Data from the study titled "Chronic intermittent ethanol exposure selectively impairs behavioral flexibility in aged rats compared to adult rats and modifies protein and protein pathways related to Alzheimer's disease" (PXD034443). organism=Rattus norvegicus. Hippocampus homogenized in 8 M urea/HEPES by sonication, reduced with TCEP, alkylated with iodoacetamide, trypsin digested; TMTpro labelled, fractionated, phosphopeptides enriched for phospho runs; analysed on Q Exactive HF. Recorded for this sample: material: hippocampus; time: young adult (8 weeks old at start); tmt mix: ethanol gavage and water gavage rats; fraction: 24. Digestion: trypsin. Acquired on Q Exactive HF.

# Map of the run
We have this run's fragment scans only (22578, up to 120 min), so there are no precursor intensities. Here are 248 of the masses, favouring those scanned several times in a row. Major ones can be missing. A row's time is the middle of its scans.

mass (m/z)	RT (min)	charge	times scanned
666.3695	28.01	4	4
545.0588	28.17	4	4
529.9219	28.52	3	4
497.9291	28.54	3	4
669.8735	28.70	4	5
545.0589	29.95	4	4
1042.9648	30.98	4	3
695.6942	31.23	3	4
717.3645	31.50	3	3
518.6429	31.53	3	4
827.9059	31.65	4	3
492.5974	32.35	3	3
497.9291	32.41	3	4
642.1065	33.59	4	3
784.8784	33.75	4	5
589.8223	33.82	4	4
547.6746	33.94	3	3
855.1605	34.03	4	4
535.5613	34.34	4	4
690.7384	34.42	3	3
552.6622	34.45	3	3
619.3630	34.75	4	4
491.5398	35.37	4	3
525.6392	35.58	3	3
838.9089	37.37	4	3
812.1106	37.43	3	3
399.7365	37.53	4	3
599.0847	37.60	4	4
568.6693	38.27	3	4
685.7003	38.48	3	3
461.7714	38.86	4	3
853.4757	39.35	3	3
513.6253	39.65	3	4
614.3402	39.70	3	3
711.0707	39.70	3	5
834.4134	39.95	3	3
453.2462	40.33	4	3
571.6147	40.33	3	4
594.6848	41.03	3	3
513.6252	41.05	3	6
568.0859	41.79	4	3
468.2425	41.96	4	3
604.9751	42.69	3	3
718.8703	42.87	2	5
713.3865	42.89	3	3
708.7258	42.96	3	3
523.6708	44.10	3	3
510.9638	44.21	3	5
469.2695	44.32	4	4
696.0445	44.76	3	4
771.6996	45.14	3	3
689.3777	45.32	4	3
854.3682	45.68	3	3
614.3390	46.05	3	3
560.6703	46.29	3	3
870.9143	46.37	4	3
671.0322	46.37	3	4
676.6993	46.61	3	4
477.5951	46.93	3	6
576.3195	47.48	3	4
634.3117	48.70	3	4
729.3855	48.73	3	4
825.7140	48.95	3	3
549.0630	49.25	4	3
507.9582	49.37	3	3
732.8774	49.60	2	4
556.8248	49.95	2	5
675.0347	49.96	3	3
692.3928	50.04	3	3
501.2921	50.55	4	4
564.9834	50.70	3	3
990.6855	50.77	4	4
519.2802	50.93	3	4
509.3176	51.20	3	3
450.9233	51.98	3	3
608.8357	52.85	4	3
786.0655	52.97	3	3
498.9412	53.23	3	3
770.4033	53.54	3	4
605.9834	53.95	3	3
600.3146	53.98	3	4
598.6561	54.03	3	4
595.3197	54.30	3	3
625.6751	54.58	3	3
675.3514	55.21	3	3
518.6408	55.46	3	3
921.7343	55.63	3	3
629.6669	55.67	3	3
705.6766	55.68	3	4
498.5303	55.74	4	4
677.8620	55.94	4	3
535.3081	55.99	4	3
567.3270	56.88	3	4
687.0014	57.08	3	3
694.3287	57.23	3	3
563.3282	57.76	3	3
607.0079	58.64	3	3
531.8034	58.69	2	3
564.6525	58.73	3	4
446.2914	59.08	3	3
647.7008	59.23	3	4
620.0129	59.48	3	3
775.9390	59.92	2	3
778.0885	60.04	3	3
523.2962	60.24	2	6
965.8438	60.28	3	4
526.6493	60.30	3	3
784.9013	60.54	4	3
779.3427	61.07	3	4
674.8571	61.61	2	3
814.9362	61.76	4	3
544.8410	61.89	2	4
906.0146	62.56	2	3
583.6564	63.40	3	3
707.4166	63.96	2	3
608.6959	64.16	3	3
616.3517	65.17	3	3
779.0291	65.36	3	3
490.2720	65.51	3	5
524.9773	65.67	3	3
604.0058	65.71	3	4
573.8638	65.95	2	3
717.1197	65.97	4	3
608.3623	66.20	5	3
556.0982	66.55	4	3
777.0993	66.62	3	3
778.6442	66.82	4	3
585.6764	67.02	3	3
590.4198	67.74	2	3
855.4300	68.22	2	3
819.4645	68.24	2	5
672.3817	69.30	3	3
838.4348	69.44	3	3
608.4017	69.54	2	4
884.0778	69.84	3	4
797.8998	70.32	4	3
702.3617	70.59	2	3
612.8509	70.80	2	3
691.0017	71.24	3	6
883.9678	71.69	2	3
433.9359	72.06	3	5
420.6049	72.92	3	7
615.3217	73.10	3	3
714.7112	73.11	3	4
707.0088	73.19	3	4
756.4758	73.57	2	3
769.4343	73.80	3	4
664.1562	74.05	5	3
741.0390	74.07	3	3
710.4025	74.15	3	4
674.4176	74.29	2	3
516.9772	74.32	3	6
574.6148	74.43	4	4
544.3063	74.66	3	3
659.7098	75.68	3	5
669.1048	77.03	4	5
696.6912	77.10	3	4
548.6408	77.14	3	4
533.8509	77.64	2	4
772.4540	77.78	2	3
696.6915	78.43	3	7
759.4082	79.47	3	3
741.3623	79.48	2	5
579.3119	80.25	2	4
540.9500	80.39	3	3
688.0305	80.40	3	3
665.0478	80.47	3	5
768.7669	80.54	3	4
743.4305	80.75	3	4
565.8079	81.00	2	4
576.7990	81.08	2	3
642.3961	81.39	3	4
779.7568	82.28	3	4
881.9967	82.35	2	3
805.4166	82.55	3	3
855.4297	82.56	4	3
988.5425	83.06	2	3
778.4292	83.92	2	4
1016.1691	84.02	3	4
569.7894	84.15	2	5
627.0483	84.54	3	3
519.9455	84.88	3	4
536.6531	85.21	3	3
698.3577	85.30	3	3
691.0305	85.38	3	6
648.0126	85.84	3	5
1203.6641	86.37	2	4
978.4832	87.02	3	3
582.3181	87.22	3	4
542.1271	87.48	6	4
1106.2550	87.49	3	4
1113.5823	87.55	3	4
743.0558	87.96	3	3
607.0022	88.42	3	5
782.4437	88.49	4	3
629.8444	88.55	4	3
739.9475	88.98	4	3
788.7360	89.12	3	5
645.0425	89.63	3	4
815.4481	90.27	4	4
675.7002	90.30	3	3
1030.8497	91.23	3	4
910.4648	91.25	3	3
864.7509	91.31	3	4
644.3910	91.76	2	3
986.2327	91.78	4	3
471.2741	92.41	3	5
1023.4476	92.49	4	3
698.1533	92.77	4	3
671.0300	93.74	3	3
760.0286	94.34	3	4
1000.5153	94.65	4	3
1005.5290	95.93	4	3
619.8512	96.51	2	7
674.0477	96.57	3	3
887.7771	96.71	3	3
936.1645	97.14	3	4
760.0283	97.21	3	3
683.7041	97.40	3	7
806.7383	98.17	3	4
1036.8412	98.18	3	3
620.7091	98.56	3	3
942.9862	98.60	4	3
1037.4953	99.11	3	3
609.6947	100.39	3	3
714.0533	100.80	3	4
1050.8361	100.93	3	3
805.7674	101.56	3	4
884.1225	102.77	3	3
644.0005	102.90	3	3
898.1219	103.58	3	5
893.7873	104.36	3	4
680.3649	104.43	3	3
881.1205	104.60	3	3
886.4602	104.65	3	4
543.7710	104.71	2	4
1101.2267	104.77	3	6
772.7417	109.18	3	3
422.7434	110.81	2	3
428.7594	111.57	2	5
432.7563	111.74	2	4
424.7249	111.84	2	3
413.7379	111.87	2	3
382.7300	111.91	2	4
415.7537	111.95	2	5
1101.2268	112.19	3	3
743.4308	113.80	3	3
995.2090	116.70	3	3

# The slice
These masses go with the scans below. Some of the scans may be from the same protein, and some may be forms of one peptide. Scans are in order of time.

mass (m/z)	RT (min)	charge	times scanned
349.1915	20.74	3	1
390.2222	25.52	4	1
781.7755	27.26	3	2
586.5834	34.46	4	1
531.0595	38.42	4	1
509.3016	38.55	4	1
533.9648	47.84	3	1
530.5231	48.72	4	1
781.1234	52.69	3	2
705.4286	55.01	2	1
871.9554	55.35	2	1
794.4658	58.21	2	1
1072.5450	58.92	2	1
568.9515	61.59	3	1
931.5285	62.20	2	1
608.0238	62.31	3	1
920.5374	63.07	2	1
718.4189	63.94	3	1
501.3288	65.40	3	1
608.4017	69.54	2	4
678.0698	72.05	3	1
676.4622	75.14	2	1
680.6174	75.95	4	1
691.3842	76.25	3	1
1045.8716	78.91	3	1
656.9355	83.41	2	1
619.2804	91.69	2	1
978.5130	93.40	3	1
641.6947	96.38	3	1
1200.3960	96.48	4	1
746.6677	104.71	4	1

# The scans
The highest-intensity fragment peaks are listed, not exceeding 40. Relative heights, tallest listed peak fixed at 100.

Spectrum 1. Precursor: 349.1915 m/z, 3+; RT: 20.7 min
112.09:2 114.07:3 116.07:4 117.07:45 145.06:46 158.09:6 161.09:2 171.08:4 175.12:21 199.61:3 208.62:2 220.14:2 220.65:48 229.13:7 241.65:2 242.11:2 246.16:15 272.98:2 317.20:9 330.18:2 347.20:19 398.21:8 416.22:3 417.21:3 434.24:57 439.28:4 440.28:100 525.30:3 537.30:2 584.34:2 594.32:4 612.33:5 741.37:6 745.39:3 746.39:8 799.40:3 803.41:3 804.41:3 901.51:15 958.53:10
Best match: [+304.2071]-SGYSTAR, confident, 98%
Matched peaks:
  434.24 y4
  175.12 y1
  347.20 y3
  246.16 y2
  229.13 y2-NH3
  158.09 y1-NH3
  612.33 b3
  594.32 b3-H2O
  416.22 y4-H2O
  417.21 y4-NH3
  330.18 y3-NH3
  584.34 a3
  112.09 imm(R-NH3)
  208.62 y4-H2O(2+)

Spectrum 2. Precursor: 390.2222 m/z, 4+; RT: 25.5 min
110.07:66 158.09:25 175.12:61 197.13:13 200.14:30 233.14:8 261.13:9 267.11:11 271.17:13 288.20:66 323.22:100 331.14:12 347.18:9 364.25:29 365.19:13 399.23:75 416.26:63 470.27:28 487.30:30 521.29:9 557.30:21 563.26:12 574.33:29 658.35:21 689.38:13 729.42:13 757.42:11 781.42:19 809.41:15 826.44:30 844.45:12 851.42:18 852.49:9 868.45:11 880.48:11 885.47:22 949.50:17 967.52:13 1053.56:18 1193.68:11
Best match: [+304.2071]-NIHESVSAQIR, confident, 99%
Matched peaks:
  399.23 y3-NH3
  110.07 imm(H)
  288.20 y2
  416.26 y3
  175.12 y1
  487.30 y4
  574.33 y5
  470.27 y4-NH3
  158.09 y1-NH3
  885.47 b5
  557.30 y5-NH3
  781.42 b4-NH3
  1053.56 b7-H2O
  271.17 y2-NH3
  967.52 b6-NH3
  868.45 b5-NH3
  267.11 internal-HE

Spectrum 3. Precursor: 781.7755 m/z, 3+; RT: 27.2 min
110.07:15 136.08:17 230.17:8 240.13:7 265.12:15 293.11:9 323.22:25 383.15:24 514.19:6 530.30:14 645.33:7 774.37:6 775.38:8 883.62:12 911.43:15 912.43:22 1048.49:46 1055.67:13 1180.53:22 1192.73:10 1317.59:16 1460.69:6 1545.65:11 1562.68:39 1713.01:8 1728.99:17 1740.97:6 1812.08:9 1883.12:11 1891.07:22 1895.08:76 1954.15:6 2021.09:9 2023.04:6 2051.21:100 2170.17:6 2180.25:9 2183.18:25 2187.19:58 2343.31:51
Best match: [+304.2071]-YEPAAVSEHGDK[+304.2071]K[+304.2071], fairly confident, 90%
Matched peaks:
  2343.31 p
  1728.99 y11-H2O
  136.08 imm(Y)
  110.07 imm(H)
  1055.67 y4
  883.62 y2
  1192.73 y5
  1460.69 b11

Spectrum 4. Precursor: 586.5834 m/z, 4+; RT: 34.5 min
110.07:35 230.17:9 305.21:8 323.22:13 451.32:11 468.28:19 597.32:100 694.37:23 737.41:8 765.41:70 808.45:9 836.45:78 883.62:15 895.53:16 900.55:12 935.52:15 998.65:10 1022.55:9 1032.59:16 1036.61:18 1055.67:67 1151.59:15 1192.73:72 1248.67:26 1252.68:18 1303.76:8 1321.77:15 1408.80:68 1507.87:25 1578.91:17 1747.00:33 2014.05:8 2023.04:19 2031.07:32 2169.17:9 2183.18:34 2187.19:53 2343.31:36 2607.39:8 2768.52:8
The same neutral mass as scan 3, in a different charge state, but 7 min later. Shared peaks include scan 3's y2, y4 and y5.
Best match: [+304.2071]-YEPAAVSEHGDK[+304.2071]K[+304.2071], confident, 99%
Matched peaks:
  597.32 b2
  836.45 b5
  1192.73 y5
  765.41 b4
  1408.80 y7
  1055.67 y4
  2343.31 p
  110.07 imm(H)
  1747.00 y11
  1507.87 y8
  694.37 b3
  468.28 b1
  1578.91 y9
  1151.59 b8
  1321.77 y6
  883.62 y2
  935.52 b6
  451.32 y1
  998.65 y3
  1022.55 b7
  808.45 a5
  1303.76 y6-H2O
  305.21 intact tag
  737.41 a4

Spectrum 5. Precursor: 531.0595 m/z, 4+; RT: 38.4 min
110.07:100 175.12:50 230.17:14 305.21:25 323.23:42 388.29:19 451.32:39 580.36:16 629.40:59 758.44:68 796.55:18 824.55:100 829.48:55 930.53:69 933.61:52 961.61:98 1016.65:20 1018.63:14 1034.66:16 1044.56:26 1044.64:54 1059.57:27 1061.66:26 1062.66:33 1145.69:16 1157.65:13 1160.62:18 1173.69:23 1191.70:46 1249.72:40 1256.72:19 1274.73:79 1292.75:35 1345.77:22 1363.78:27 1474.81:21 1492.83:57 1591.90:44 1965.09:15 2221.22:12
Best match: [+304.2071]-SK[+304.2071]HTETAEVLLER, confident, 99%
Matched peaks:
  110.07 imm(H)
  824.55 b2
  961.61 b3
  1274.73 b6-H2O
  930.53 y8
  758.44 y6
  629.40 y5
  1492.83 b8
  829.48 y7
  1044.64 b4-H2O
  933.61 a3
  175.12 y1
  1191.70 b5
  1591.90 b9
  1292.75 b6
  1062.66 b4
  1363.78 b7
  1059.57 y9
  305.21 intact tag
  1173.69 b5-H2O
  1345.77 b7-H2O
  1474.81 b8-H2O
  796.55 a2
  1160.62 y10
  1034.66 a4

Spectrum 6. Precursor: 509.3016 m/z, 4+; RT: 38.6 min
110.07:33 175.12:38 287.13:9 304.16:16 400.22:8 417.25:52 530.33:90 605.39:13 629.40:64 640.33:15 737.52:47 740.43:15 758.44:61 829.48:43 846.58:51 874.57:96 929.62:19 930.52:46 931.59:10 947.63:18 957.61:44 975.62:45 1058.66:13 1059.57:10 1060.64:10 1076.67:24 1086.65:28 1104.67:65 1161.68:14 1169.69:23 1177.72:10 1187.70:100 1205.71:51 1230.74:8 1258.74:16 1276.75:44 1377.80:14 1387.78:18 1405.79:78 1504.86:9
Relative to scan 5, this peptide measures about 87.03 Da lighter. Shared peaks include scan 5's y1, y5, y6, y7, y8 and y9. Shifted by that mass: that scan's b2 to 737.52 (b1 here), b3 to 874.57 (b2 here), b4 to 975.62 (b3 here), b5 to 1104.67 (b4 here), b6 to 1205.71 (b5 here).
Best match: [+304.2071]-K[+304.2071]HTETAEVLLER, confident, 99%
Matched peaks:
  1187.70 b5-H2O
  874.57 b2
  530.33 y4
  1405.79 b7
  1104.67 b4
  629.40 y5
  758.44 y6
  417.25 y3
  1205.71 b5
  846.58 a2
  737.52 b1
  930.52 y8
  975.62 b3
  1276.75 b6
  957.61 b3-H2O
  829.48 y7
  175.12 y1
  110.07 imm(H)
  1086.65 b4-H2O
  1076.67 a4
  1387.78 b7-H2O
  947.63 a3
  1258.74 b6-H2O
  304.16 y2
  740.43 y6-H2O
  1377.80 a7
  1059.57 y9
  1177.72 a5
  287.13 y2-NH3
  1504.86 b8
  400.22 y3-NH3

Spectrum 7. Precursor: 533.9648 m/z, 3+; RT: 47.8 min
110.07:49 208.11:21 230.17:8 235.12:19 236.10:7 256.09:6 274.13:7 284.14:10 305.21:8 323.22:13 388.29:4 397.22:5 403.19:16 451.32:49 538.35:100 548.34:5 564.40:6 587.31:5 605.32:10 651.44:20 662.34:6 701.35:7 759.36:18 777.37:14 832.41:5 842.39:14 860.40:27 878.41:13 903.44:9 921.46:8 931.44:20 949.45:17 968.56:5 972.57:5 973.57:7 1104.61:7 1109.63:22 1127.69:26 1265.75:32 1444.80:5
Best match: HPWIAGDTALSK[+304.2071], confident, 99%
Matched peaks:
  538.35 y2
  451.32 y1
  110.07 imm(H)
  860.40 b8-H2O
  931.44 b9-H2O
  651.44 y3
  235.12 b2
  759.36 b7-H2O
  949.45 b9
  403.19 b3-H2O
  777.37 b7
  878.41 b8
  605.32 b5
  284.14 internal-PW
  921.46 a9
  305.21 intact tag
  662.34 b6
  587.31 b5-H2O
  1444.80 y11-H2O
  397.22 internal-PWI

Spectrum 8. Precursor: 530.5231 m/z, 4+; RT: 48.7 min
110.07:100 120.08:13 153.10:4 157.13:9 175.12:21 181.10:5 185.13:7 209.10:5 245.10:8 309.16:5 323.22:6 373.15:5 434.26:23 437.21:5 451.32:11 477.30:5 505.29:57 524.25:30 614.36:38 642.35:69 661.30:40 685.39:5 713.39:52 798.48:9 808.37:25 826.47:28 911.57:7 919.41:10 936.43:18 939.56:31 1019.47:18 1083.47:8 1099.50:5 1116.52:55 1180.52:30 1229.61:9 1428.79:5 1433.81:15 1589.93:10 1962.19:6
Best match: [+304.2071]-EAHAILPM[+15.9949]QFHSFDR, confident, 99%
Matched peaks:
  110.07 imm(H)
  642.35 b3
  505.29 b2
  1116.52 y9-CH4SO
  713.39 b4
  661.30 y5
  614.36 a3
  939.56 b6
  1180.52 y9
  524.25 y4
  826.47 b5
  808.37 y6
  434.26 b1
  175.12 y1
  1019.47 y8-CH4SO
  936.43 y7
  120.08 imm(F)
  919.41 y7-NH3
  798.48 a5
  157.13 internal-AI-CO
  1229.61 y10-CH4SO
  1083.47 y8
  245.10 internal-PM[+15.9949]
  185.13 internal-AI
  911.57 a6
  477.30 a2
  437.21 y3
  685.39 a4
  209.10 internal-AH
  373.15 internal-PM[+15.9949]Q

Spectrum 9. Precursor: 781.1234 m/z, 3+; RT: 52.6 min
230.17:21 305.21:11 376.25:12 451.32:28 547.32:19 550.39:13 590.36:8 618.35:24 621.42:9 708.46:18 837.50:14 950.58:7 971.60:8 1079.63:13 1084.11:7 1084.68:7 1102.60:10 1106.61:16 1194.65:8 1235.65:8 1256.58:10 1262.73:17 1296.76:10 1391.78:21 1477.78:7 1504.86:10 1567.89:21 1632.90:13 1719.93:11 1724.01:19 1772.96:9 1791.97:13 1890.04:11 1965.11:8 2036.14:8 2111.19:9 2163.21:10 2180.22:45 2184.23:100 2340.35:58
Best match: [+304.2071]-AGNAPK[+304.2071]DEIESAVK[+304.2071], confident, 99%
Matched peaks:
  451.32 y1
  618.35 b4
  1391.78 b8
  1724.01 y10
  547.32 b3
  708.46 y4
  1262.73 b7
  837.50 y5
  1791.97 b12
  550.39 y2
  1079.63 y7
  376.25 b1
  305.21 intact tag
  1504.86 b9
  621.42 y3
  590.36 a4
  1194.65 y8
  950.58 y6

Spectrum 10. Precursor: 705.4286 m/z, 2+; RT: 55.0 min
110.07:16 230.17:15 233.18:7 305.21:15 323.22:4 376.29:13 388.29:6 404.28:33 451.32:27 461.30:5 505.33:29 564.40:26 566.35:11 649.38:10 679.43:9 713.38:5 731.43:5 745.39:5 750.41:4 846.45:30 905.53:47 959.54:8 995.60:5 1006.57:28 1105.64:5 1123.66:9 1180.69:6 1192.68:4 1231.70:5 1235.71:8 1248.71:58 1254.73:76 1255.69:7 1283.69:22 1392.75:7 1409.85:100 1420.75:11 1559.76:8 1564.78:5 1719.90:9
Best match: [+304.2071]-VTPEDLK[+304.2071], confident, 99%
Matched peaks:
  1409.85 p
  905.53 y5
  404.28 b1
  846.45 b5
  505.33 b2
  1006.57 y6
  451.32 y1
  564.40 y2
  305.21 intact tag
  376.29 a1
  679.43 y3
  959.54 b6
  731.43 b4

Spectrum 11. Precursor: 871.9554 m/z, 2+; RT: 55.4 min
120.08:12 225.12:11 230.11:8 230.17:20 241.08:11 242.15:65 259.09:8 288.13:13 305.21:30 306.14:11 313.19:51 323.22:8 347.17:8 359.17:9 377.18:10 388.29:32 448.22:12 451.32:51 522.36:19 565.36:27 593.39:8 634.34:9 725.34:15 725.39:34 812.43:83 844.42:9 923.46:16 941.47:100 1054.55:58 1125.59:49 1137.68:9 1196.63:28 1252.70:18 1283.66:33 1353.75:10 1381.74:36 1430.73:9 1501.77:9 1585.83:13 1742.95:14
Best match: LQAFSAAIESC[+57.0215]NK[+304.2071], confident, 99%
Matched peaks:
  941.47 y5
  812.43 y4
  242.15 b2
  1054.55 y6
  451.32 y1
  313.19 b3
  1125.59 y7
  725.39 y3
  1283.66 y9
  305.21 intact tag
  1196.63 y8
  565.36 y2
  923.46 y5-H2O
  288.13 internal-AFS-H2O
  120.08 imm(F)
  225.12 b2-NH3
  306.14 internal-AFS
  377.18 internal-AFSA
  1430.73 y10
  1501.77 y11
  347.17 internal-QAF
  230.11 internal-SAA

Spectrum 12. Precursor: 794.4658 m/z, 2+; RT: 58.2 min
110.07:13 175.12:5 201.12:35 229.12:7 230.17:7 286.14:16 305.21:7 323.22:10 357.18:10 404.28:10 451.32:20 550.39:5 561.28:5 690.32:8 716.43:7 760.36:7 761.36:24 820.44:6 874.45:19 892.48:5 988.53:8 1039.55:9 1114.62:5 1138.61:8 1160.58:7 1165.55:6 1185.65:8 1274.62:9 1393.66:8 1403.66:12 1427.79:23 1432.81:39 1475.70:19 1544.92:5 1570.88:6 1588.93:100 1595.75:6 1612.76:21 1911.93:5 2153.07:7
Best match: [+304.2071]-VASEEAFVK[+304.2071], leaning, 75%
Matched peaks:
  451.32 y1
  404.28 b1
  305.21 intact tag
  820.44 b5
  550.39 y2

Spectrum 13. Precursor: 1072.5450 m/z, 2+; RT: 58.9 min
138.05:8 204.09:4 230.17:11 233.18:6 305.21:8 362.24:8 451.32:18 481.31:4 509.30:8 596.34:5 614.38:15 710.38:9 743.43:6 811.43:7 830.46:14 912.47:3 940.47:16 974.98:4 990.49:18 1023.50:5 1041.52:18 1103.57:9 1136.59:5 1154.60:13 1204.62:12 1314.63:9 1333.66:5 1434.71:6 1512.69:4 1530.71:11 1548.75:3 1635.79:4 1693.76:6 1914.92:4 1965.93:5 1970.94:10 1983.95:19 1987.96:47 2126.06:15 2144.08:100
Best match: [+304.2071]-GFSNTETLC[+57.0215]SEYK[+304.2071], confident, 99%
Matched peaks:
  2144.08 p
  451.32 y1
  990.49 y5
  1041.52 b7
  940.47 b6
  614.38 y2
  830.46 y4
  1154.60 b8
  1204.62 y7
  1530.71 b11
  1314.63 b9
  1103.57 y6
  710.38 b4
  509.30 b2
  362.24 b1
  305.21 intact tag
  811.43 b5
  743.43 y3
  1693.76 b12
  1434.71 y9
  1333.66 y8
  596.34 b3
  1023.50 b7-H2O
  1136.59 b8-H2O
  481.31 a2
  1635.79 y11
  1512.69 b11-H2O
  1548.75 y10
  912.47 a6

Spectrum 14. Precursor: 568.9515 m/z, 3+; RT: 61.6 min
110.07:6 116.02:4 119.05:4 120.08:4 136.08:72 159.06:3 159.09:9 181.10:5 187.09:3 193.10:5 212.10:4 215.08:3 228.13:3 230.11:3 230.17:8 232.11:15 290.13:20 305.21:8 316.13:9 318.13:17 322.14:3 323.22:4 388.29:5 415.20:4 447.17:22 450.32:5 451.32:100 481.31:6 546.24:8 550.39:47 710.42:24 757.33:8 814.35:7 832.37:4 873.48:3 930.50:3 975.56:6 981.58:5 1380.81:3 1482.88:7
Best match: MWEVQTGYC[+57.0215]VK[+304.2071], confident, 99%
Matched peaks:
  451.32 y1
  136.08 imm(Y)
  550.39 y2
  710.42 y3
  447.17 b3
  290.13 a2
  318.13 b2
  159.09 imm(W)
  316.13 internal-WE
  305.21 intact tag
  757.33 b6-H2O
  546.24 b4
  814.35 b7-H2O
  832.37 b7
  415.20 internal-WEV
  212.10 internal-QT-H2O
  322.14 internal-TGY
  873.48 y4
  228.13 internal-VQ
  230.11 internal-QT
  930.50 y5

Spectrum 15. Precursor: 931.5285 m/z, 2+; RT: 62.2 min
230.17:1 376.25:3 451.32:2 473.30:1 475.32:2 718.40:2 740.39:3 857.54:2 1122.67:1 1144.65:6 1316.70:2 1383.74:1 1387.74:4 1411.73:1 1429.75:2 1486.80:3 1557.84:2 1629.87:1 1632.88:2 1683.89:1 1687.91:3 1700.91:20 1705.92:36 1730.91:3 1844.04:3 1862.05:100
Best match: [+304.2071]-AVAGDASESALLK[+304.2071] with a sodium ion in place of a proton (+21.982 Da) (unlocalised), tentative, 40%
Matched peaks:
  1862.05 p
  1144.65 y8
  1387.74 y11
  1486.80 y12
  376.25 b1
  1316.70 y10
  475.32 b2
  718.40 b5
  451.32 y1
  1411.73 b12
  1383.74 a12

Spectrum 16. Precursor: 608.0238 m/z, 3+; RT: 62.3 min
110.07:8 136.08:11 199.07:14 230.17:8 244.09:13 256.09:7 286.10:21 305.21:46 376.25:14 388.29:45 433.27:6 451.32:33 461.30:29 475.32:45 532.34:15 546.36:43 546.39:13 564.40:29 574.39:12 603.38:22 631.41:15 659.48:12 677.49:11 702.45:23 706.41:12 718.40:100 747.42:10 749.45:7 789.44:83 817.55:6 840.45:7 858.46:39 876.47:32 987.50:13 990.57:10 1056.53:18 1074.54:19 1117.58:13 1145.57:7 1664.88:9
Best match: [+304.2071]-AVAGDASES[-18.0106]ALLK[+304.2071], tentative, 40%; [+304.2071]-AVAGDAS[-18.0106]ESALLK[+304.2071], doubtful, 35%; [+304.2071]-AVAGDASE[-18.0106]SALLK[+304.2071], doubtful, 15%
Matched peaks for the leading candidate:
  718.40 b5
  789.44 b6
  305.21 intact tag
  475.32 b2
  546.36 b3
  858.46 b7-H2O
  451.32 y1
  876.47 b7
  564.40 y2
  603.38 b4
  286.10 internal-SES[-18.0106]
  1074.54 b9
  1056.53 b9-H2O
  376.25 b1
  199.07 internal-ES[-18.0106]
  546.39 y2-H2O
  1117.58 a10
  987.50 b8-H2O
  244.09 internal-AGD
  659.48 y3-H2O
  677.49 y3
  1145.57 b10
  817.55 y5

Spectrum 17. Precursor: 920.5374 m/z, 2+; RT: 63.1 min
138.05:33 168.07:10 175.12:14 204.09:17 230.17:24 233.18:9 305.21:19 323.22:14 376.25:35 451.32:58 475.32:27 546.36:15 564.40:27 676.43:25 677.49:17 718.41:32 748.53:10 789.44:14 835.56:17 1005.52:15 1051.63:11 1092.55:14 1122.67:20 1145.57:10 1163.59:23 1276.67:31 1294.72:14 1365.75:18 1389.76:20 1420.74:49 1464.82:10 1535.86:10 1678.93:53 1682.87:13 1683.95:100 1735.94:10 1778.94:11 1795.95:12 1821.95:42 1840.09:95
Best match: [+304.2071]-AVAGDASESALLK[+304.2071], confident, 99%
Matched peaks:
  451.32 y1
  376.25 b1
  718.41 b5
  1276.67 b11
  564.40 y2
  475.32 b2
  1163.59 b10
  1389.76 b12
  1122.67 y8
  305.21 intact tag
  1365.75 y11
  677.49 y3
  835.56 y5
  546.36 b3
  1005.52 b8
  1294.72 y10
  1092.55 b9
  789.44 b6
  1051.63 y7
  1464.82 y12
  1145.57 b10-H2O
  748.53 y4

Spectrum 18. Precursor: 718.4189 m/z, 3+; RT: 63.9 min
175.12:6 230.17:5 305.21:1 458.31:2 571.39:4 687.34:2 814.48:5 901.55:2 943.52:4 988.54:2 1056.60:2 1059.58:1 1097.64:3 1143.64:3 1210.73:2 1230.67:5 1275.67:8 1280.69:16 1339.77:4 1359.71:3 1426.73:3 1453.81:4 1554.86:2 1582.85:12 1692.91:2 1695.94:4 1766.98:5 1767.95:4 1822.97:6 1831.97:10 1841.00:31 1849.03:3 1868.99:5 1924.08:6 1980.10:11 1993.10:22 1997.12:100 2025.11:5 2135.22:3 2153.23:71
Best match: [+304.2071]-GK[+304.2071]ESSIENEIAVLR, confident, 99%
Matched peaks:
  2153.23 p
  1582.85 b9
  175.12 y1
  1230.67 y11
  1766.98 b11
  814.48 y7
  1339.77 b7
  571.39 y5
  1695.94 b10
  943.52 y8
  1453.81 b8
  1849.03 b12-NH3
  1143.64 y10
  1359.71 y12
  1097.64 b5
  1056.60 y9
  1210.73 b6
  458.31 y4
  1554.86 a9
  305.21 intact tag

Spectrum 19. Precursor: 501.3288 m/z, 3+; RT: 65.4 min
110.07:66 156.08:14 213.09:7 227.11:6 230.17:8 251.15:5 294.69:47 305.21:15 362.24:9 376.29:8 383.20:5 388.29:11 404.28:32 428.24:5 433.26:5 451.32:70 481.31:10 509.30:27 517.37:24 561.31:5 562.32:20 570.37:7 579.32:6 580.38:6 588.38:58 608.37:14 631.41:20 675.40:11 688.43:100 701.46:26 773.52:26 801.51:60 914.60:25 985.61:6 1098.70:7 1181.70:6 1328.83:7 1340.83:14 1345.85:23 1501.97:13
Best match: [+304.2071]-VLNGLLHK[+304.2071], confident, 99%
Matched peaks:
  688.43 b4
  451.32 y1
  110.07 imm(H)
  801.51 b5
  588.38 y2
  294.69 y2(2+)
  404.28 b1
  773.52 a5
  701.46 y3
  914.60 b6
  517.37 b2
  631.41 b3
  305.21 intact tag
  1501.97 p
  376.29 a1
  570.37 y2-H2O
  1098.70 y7
  985.61 y6
  251.15 internal-LH

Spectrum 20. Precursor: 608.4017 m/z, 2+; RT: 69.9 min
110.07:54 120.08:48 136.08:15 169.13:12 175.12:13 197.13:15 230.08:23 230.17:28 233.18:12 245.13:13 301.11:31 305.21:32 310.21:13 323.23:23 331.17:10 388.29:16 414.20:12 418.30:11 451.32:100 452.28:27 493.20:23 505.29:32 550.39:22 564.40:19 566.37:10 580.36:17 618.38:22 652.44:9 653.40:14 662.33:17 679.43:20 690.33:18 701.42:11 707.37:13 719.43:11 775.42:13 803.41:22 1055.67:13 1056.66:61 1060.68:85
Best match: no peptide assigned

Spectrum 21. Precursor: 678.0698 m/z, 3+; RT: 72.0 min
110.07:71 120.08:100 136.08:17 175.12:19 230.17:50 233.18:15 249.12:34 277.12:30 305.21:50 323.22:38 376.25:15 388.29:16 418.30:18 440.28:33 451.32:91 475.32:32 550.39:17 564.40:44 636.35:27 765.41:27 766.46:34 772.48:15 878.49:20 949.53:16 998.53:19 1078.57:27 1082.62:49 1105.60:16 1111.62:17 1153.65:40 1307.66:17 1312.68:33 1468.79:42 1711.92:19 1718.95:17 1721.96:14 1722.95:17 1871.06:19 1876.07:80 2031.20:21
Best match: [+304.2071]-NVNFRFTERLK[+304.2071], tentative, 55%
Matched peaks:
  120.08 imm(F)
  451.32 y1
  305.21 intact tag
  1082.62 b6
  564.40 y2
  1468.79 b9

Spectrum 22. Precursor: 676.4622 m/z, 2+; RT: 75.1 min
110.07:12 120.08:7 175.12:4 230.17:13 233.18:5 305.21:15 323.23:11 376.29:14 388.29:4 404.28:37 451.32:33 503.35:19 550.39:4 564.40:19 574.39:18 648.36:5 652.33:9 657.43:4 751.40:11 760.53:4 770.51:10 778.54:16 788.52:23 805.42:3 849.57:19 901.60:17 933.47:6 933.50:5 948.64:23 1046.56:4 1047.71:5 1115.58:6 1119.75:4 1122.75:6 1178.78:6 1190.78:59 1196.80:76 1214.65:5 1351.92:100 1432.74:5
Best match: [+304.2071]-VVATLLK[+304.2071], confident, 98%
Matched peaks:
  1351.92 p
  404.28 b1
  451.32 y1
  948.64 y6
  788.52 b5
  503.35 b2
  849.57 y5
  564.40 y2
  574.39 b3
  901.60 b6
  778.54 y4
  305.21 intact tag
  376.29 a1
  770.51 b5-H2O
  657.43 b4-H2O
  760.53 y4-H2O

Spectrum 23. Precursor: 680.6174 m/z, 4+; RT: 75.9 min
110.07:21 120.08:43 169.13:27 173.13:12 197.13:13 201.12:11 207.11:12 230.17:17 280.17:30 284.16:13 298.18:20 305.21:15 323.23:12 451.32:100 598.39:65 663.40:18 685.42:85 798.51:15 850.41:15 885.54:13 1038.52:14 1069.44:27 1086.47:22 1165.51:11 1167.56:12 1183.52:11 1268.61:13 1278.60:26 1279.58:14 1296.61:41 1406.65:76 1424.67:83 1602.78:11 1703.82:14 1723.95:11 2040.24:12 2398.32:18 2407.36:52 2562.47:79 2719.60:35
Best match: QEESTERPEPIQPVTLSLSFK[+304.2071], fairly confident, 90%
Matched peaks:
  451.32 y1
  685.42 y3
  1424.67 b12
  1406.65 b12-H2O
  598.39 y2
  120.08 imm(F)
  1296.61 b11
  280.17 internal-PVT-H2O
  169.13 internal-PV-CO
  1069.44 b9-NH3
  1278.60 b11-H2O
  1086.47 b9
  298.18 internal-PVT
  798.51 y4
  305.21 intact tag
  1703.82 b15-H2O
  1279.58 b11-NH3
  885.54 y5
  1268.61 a11
  197.13 internal-PV
  173.13 internal-VT-CO
  1183.52 b10
  1165.51 b10-H2O
  201.12 internal-VT
  1602.78 b14-H2O

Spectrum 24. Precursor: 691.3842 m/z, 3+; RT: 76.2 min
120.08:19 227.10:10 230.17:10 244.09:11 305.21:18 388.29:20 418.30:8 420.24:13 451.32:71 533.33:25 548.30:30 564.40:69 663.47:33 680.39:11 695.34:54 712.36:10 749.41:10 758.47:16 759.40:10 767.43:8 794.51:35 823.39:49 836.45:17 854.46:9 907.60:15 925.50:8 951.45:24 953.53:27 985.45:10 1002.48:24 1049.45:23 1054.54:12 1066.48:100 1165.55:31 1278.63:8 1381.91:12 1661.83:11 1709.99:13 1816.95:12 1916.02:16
Best match: [+304.2071]-DQM[+15.9949]QQDVIMVLK[+304.2071], confident, 99%
Matched peaks:
  1066.48 b6
  451.32 y1
  564.40 y2
  695.34 b3
  823.39 b4
  794.51 y4
  663.47 y3
  1165.55 b7
  548.30 b2
  951.45 b5
  1002.48 b6-CH4SO
  1049.45 b6-NH3
  305.21 intact tag
  907.60 y5
  420.24 b1
  244.09 internal-QD
  759.40 b4-CH4SO
  1278.63 b8

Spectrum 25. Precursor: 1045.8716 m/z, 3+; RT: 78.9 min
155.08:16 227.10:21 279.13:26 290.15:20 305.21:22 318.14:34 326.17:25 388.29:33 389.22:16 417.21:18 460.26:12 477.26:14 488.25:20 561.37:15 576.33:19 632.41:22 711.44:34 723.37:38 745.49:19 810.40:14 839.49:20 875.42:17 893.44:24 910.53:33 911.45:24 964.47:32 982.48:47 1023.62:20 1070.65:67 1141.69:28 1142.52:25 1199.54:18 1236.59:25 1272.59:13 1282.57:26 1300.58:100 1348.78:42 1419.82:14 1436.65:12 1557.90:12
Best match: [+304.2071]-GDVM[+15.9949]STAC[+57.0215]GTPGYVAPEVLAQK[+304.2071]PY, confident, 99%
Matched peaks:
  1300.58 b10
  982.48 b7
  1348.78 y9
  723.37 b4
  318.14 internal-PGY
  711.44 y3
  910.53 y5
  964.47 b7-H2O
  279.13 y2
  1282.57 b10-H2O
  1142.52 b8
  1236.59 b10-CH4SO
  326.17 internal-PEV
  893.44 b6-H2O
  911.45 b6
  632.41 internal-AQK[+304.2071]
  305.21 intact tag
  227.10 internal-PE
  839.49 y4
  488.25 internal-PGYVA
  1023.62 y6
  745.49 internal-LAQK[+304.2071]
  576.33 b3
  1199.54 b9
  417.21 internal-PGYV
  155.08 internal-PG
  561.37 internal-QK[+304.2071]
  1419.82 y10
  477.26 b2
  810.40 b5
  1272.59 a10
  1436.65 b12-H2O

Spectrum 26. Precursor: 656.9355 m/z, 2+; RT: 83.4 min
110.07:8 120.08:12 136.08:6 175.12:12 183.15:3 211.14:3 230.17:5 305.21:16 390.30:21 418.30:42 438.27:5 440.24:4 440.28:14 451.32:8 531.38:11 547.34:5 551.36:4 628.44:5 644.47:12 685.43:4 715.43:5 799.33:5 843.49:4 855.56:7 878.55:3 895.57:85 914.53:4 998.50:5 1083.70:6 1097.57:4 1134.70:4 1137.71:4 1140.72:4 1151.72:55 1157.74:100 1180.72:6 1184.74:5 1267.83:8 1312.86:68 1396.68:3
Best match: [+304.2071]-IPIVAGIVAR, fairly confident, 90%
Matched peaks:
  895.57 y9
  1312.86 p
  418.30 b1
  390.30 a1
  305.21 intact tag
  175.12 y1
  855.56 b6
  438.27 internal-PIVAG
  628.44 b3
  685.43 y7
  551.36 internal-PIVAGI
  878.55 y9-NH3

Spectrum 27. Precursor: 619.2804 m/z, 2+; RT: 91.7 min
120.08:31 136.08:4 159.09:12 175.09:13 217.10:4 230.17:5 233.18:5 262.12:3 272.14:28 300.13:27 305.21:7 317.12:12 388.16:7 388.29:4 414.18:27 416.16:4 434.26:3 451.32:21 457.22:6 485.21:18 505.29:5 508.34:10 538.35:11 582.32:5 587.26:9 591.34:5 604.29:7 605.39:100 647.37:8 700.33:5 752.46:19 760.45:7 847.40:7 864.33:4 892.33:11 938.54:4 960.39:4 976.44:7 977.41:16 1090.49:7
Best match: unassigned

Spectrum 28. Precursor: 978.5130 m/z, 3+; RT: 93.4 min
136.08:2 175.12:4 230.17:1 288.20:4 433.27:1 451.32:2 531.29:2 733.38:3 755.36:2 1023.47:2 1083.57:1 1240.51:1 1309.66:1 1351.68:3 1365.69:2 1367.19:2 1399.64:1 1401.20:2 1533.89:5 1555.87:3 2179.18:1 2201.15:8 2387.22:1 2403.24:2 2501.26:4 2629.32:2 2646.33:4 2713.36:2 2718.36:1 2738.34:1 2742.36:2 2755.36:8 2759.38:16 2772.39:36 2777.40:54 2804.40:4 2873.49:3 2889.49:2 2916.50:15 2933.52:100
Best match: [+304.2071]-QNADISAMQDTINK[+304.2071]LENELR with a sodium ion in place of a proton (+21.982 Da); the site is not settled, tentative, 40%
Matched peaks:
  2933.52 p
  2201.15 y16
  1533.89 y10
  288.20 y2
  2646.33 b18
  2501.26 y19
  175.12 y1
  733.38 b4
  531.29 y4
  2629.32 b18-NH3
  2403.24 b16
  2387.22 y18
  433.27 b1

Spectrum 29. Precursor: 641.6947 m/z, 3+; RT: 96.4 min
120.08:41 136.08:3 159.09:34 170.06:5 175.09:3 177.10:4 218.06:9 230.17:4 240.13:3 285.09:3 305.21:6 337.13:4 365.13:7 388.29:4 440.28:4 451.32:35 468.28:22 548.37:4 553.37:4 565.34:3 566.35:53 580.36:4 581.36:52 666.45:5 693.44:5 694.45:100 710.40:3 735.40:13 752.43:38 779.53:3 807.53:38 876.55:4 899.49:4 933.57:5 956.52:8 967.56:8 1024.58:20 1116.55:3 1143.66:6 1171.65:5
Best match: [+304.2071]-YILIC[+57.0215]GFWDK[+304.2071], confident, 99%
Matched peaks:
  694.45 b3
  566.35 y2
  581.36 b2
  120.08 imm(F)
  807.53 b4
  752.43 y3
  451.32 y1
  159.09 imm(W)
  468.28 b1
  1024.58 b6
  735.40 y3-NH3
  218.06 internal-C[+57.0215]G
  956.52 y5
  967.56 b5
  365.13 internal-C[+57.0215]GF
  305.21 intact tag
  1143.66 a7
  1171.65 b7
  666.45 a3
  440.28 a1
  899.49 y4
  553.37 a2
  136.08 imm(Y)
  1116.55 y6
  779.53 a4

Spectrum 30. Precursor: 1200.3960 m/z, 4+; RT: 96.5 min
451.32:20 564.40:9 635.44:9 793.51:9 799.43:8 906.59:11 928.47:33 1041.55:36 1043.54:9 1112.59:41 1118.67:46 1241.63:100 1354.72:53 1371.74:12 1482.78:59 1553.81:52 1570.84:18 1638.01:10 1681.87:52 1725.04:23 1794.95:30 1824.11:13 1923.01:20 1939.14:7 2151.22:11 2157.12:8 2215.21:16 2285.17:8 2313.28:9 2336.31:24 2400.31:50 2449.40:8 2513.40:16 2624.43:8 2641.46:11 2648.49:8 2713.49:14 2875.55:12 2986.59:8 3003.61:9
Best match: [+304.2071]-VHEEEIAELQAQIQYAQISVEM[+15.9949]DVSSK[+304.2071]PDLSAALK[+304.2071], confident, 99%
Matched peaks:
  1241.63 b8
  1482.78 b10
  1354.72 b9
  1681.87 b12
  1553.81 b11
  1118.67 y8
  1112.59 b7
  1041.55 b6
  928.47 b5
  1794.95 b13
  1725.04 y11
  1923.01 b14
  451.32 y1
  2215.21 y15
  2713.49 y20
  1824.11 y12
  2151.22 y15-CH4SO
  906.59 y6
  1638.01 y10
  793.51 y5
  564.40 y2
  635.44 y3
  1043.54 b15(2+)
  2157.12 b16
  2986.59 y22-H2O
  2285.17 b17
  2624.43 y19-H2O
  799.43 b4
  1939.14 y13

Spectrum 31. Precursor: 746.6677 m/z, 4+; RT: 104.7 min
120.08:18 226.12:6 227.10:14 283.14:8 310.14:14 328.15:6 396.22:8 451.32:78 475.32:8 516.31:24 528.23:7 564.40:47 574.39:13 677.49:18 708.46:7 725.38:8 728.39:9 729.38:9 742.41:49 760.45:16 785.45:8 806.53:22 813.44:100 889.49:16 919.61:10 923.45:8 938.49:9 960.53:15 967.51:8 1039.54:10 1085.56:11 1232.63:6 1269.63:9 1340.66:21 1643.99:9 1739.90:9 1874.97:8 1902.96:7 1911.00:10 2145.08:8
Best match: [+304.2071]-PGGPEAPETEAPQGISELIELLK[+304.2071], confident, 99%
Matched peaks:
  813.44 b6
  451.32 y1
  742.41 b5
  564.40 y2
  516.31 b3
  806.53 y4
  1340.66 b11
  677.49 y3
  227.10 internal-PE
  310.14 internal-PET-H2O
  919.61 y5
  1039.54 b8
  1643.99 y12
  1269.63 b10
  785.45 a6
  396.22 internal-PQGI
  283.14 internal-PQG
  528.23 internal-PETEA
  328.15 internal-PET
  226.12 internal-PQ

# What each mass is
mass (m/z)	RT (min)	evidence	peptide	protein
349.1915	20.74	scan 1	[+304.2071]-SGYSTAR	Nefl
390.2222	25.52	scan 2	[+304.2071]-NIHESVSAQIR	Camk1d
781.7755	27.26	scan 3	[+304.2071]-YEPAAVSEHGDK[+304.2071]K[+304.2071]	Atp1a1
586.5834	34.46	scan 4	[+304.2071]-YEPAAVSEHGDK[+304.2071]K[+304.2071]	Atp1a1
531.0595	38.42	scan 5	[+304.2071]-SK[+304.2071]HTETAEVLLER	Hibch
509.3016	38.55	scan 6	[+304.2071]-K[+304.2071]HTETAEVLLER	Hibch
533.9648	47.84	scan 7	HPWIAGDTALSK[+304.2071]	Camk1d
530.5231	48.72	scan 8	[+304.2071]-EAHAILPM[+15.9949]QFHSFDR	Nbea
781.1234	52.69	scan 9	[+304.2071]-AGNAPK[+304.2071]DEIESAVK[+304.2071]	Wars1
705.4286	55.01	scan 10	[+304.2071]-VTPEDLK[+304.2071]	Acaca (or a close relative)
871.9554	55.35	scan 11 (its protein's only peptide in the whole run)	LQAFSAAIESC[+57.0215]NK[+304.2071]	Fkbp4 (rests on one peptide)
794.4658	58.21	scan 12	[+304.2071]-VASEEAFVK[+304.2071] (uncertain)	Cltb, if the peptide is right
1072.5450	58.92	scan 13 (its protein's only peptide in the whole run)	[+304.2071]-GFSNTETLC[+57.0215]SEYK[+304.2071]	Usp12 (rests on one peptide)
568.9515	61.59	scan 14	MWEVQTGYC[+57.0215]VK[+304.2071]	Pafah1b1
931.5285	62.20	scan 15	[+304.2071]-AVAGDASESALLK[+304.2071] with a sodium ion in place of a proton (+21.982 Da) (unlocalised) (only a guess)	Atp1a1, if the peptide is right
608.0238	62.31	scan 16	[+304.2071]-AVAGDASES[-18.0106]ALLK[+304.2071] (site uncertain)	Atp1a1
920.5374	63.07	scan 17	[+304.2071]-AVAGDASESALLK[+304.2071]	Atp1a1
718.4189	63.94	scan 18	[+304.2071]-GK[+304.2071]ESSIENEIAVLR	Camk1d
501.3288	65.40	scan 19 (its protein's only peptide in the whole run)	[+304.2071]-VLNGLLHK[+304.2071]	Rbfa (rests on one peptide)
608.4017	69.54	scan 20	unlabelled	-
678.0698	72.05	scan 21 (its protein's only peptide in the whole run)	[+304.2071]-NVNFRFTERLK[+304.2071] (uncertain)	Hp, if the peptide is right (rests on one peptide)
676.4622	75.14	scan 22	[+304.2071]-VVATLLK[+304.2071]	Nbea
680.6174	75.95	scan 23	QEESTERPEPIQPVTLSLSFK[+304.2071]	Eefsec
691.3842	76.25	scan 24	[+304.2071]-DQM[+15.9949]QQDVIMVLK[+304.2071]	Nbea
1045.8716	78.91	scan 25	[+304.2071]-GDVM[+15.9949]STAC[+57.0215]GTPGYVAPEVLAQK[+304.2071]PY	Camk1d
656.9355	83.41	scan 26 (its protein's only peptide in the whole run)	[+304.2071]-IPIVAGIVAR	Slc25a40 (rests on one peptide)
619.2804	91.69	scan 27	unlabelled	-
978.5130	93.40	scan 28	[+304.2071]-QNADISAMQDTINK[+304.2071]LENELR and a sodium ion in place of a proton (+21.982 Da), position not fixed by the fragments (only a guess)	Nefl, if the peptide is right
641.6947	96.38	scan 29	[+304.2071]-YILIC[+57.0215]GFWDK[+304.2071]	Nbea
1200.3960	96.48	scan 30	[+304.2071]-VHEEEIAELQAQIQYAQISVEM[+15.9949]DVSSK[+304.2071]PDLSAALK[+304.2071]	Nefl
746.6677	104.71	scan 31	[+304.2071]-PGGPEAPETEAPQGISELIELLK[+304.2071]	Eefsec

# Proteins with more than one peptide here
- Scans 1 and 30: 2 peptides of Neurofilament light polypeptide (Nefl, P19527). These scans cover residues 31-37 and 226-260 of its 542 residues. Scan 28 may belong here too.
- Scans 2, 7, 18 and 25: 4 peptides of calcium/calmodulin-dependent protein kinase (Camk1d, A6JLY7). These scans cover residues 61-74, 175-198 and 276-298 of its 385 residues.
- Scans 3, 4, 16 and 17: 2 peptides of Sodium/potassium-transporting ATPase subunit alpha-1 (Atp1a1, P06685). These scans cover residues 10-22 and 446-458 of its 1023 residues. Scan 15 may belong here too.
- Scans 5 and 6: 2 peptides of 3-hydroxyisobutyryl-CoA hydrolase, mitochondrial (Hibch, Q5XIE6). These scans cover residues 29-41 of its 385 residues.
- Scans 8, 22, 24 and 29: 4 peptides of Neurobeachin (Nbea, A0A8I6AP41). These scans cover residues 839-845, 1764-1778, 2591-2602 and 2701-2710 of its 2956 residues.
- Scans 23 and 31: 2 peptides of Selenocysteine-specific elongation factor (Eefsec, A0A8I6AN39). These scans cover residues 174-196 and 549-569 of its 586 residues.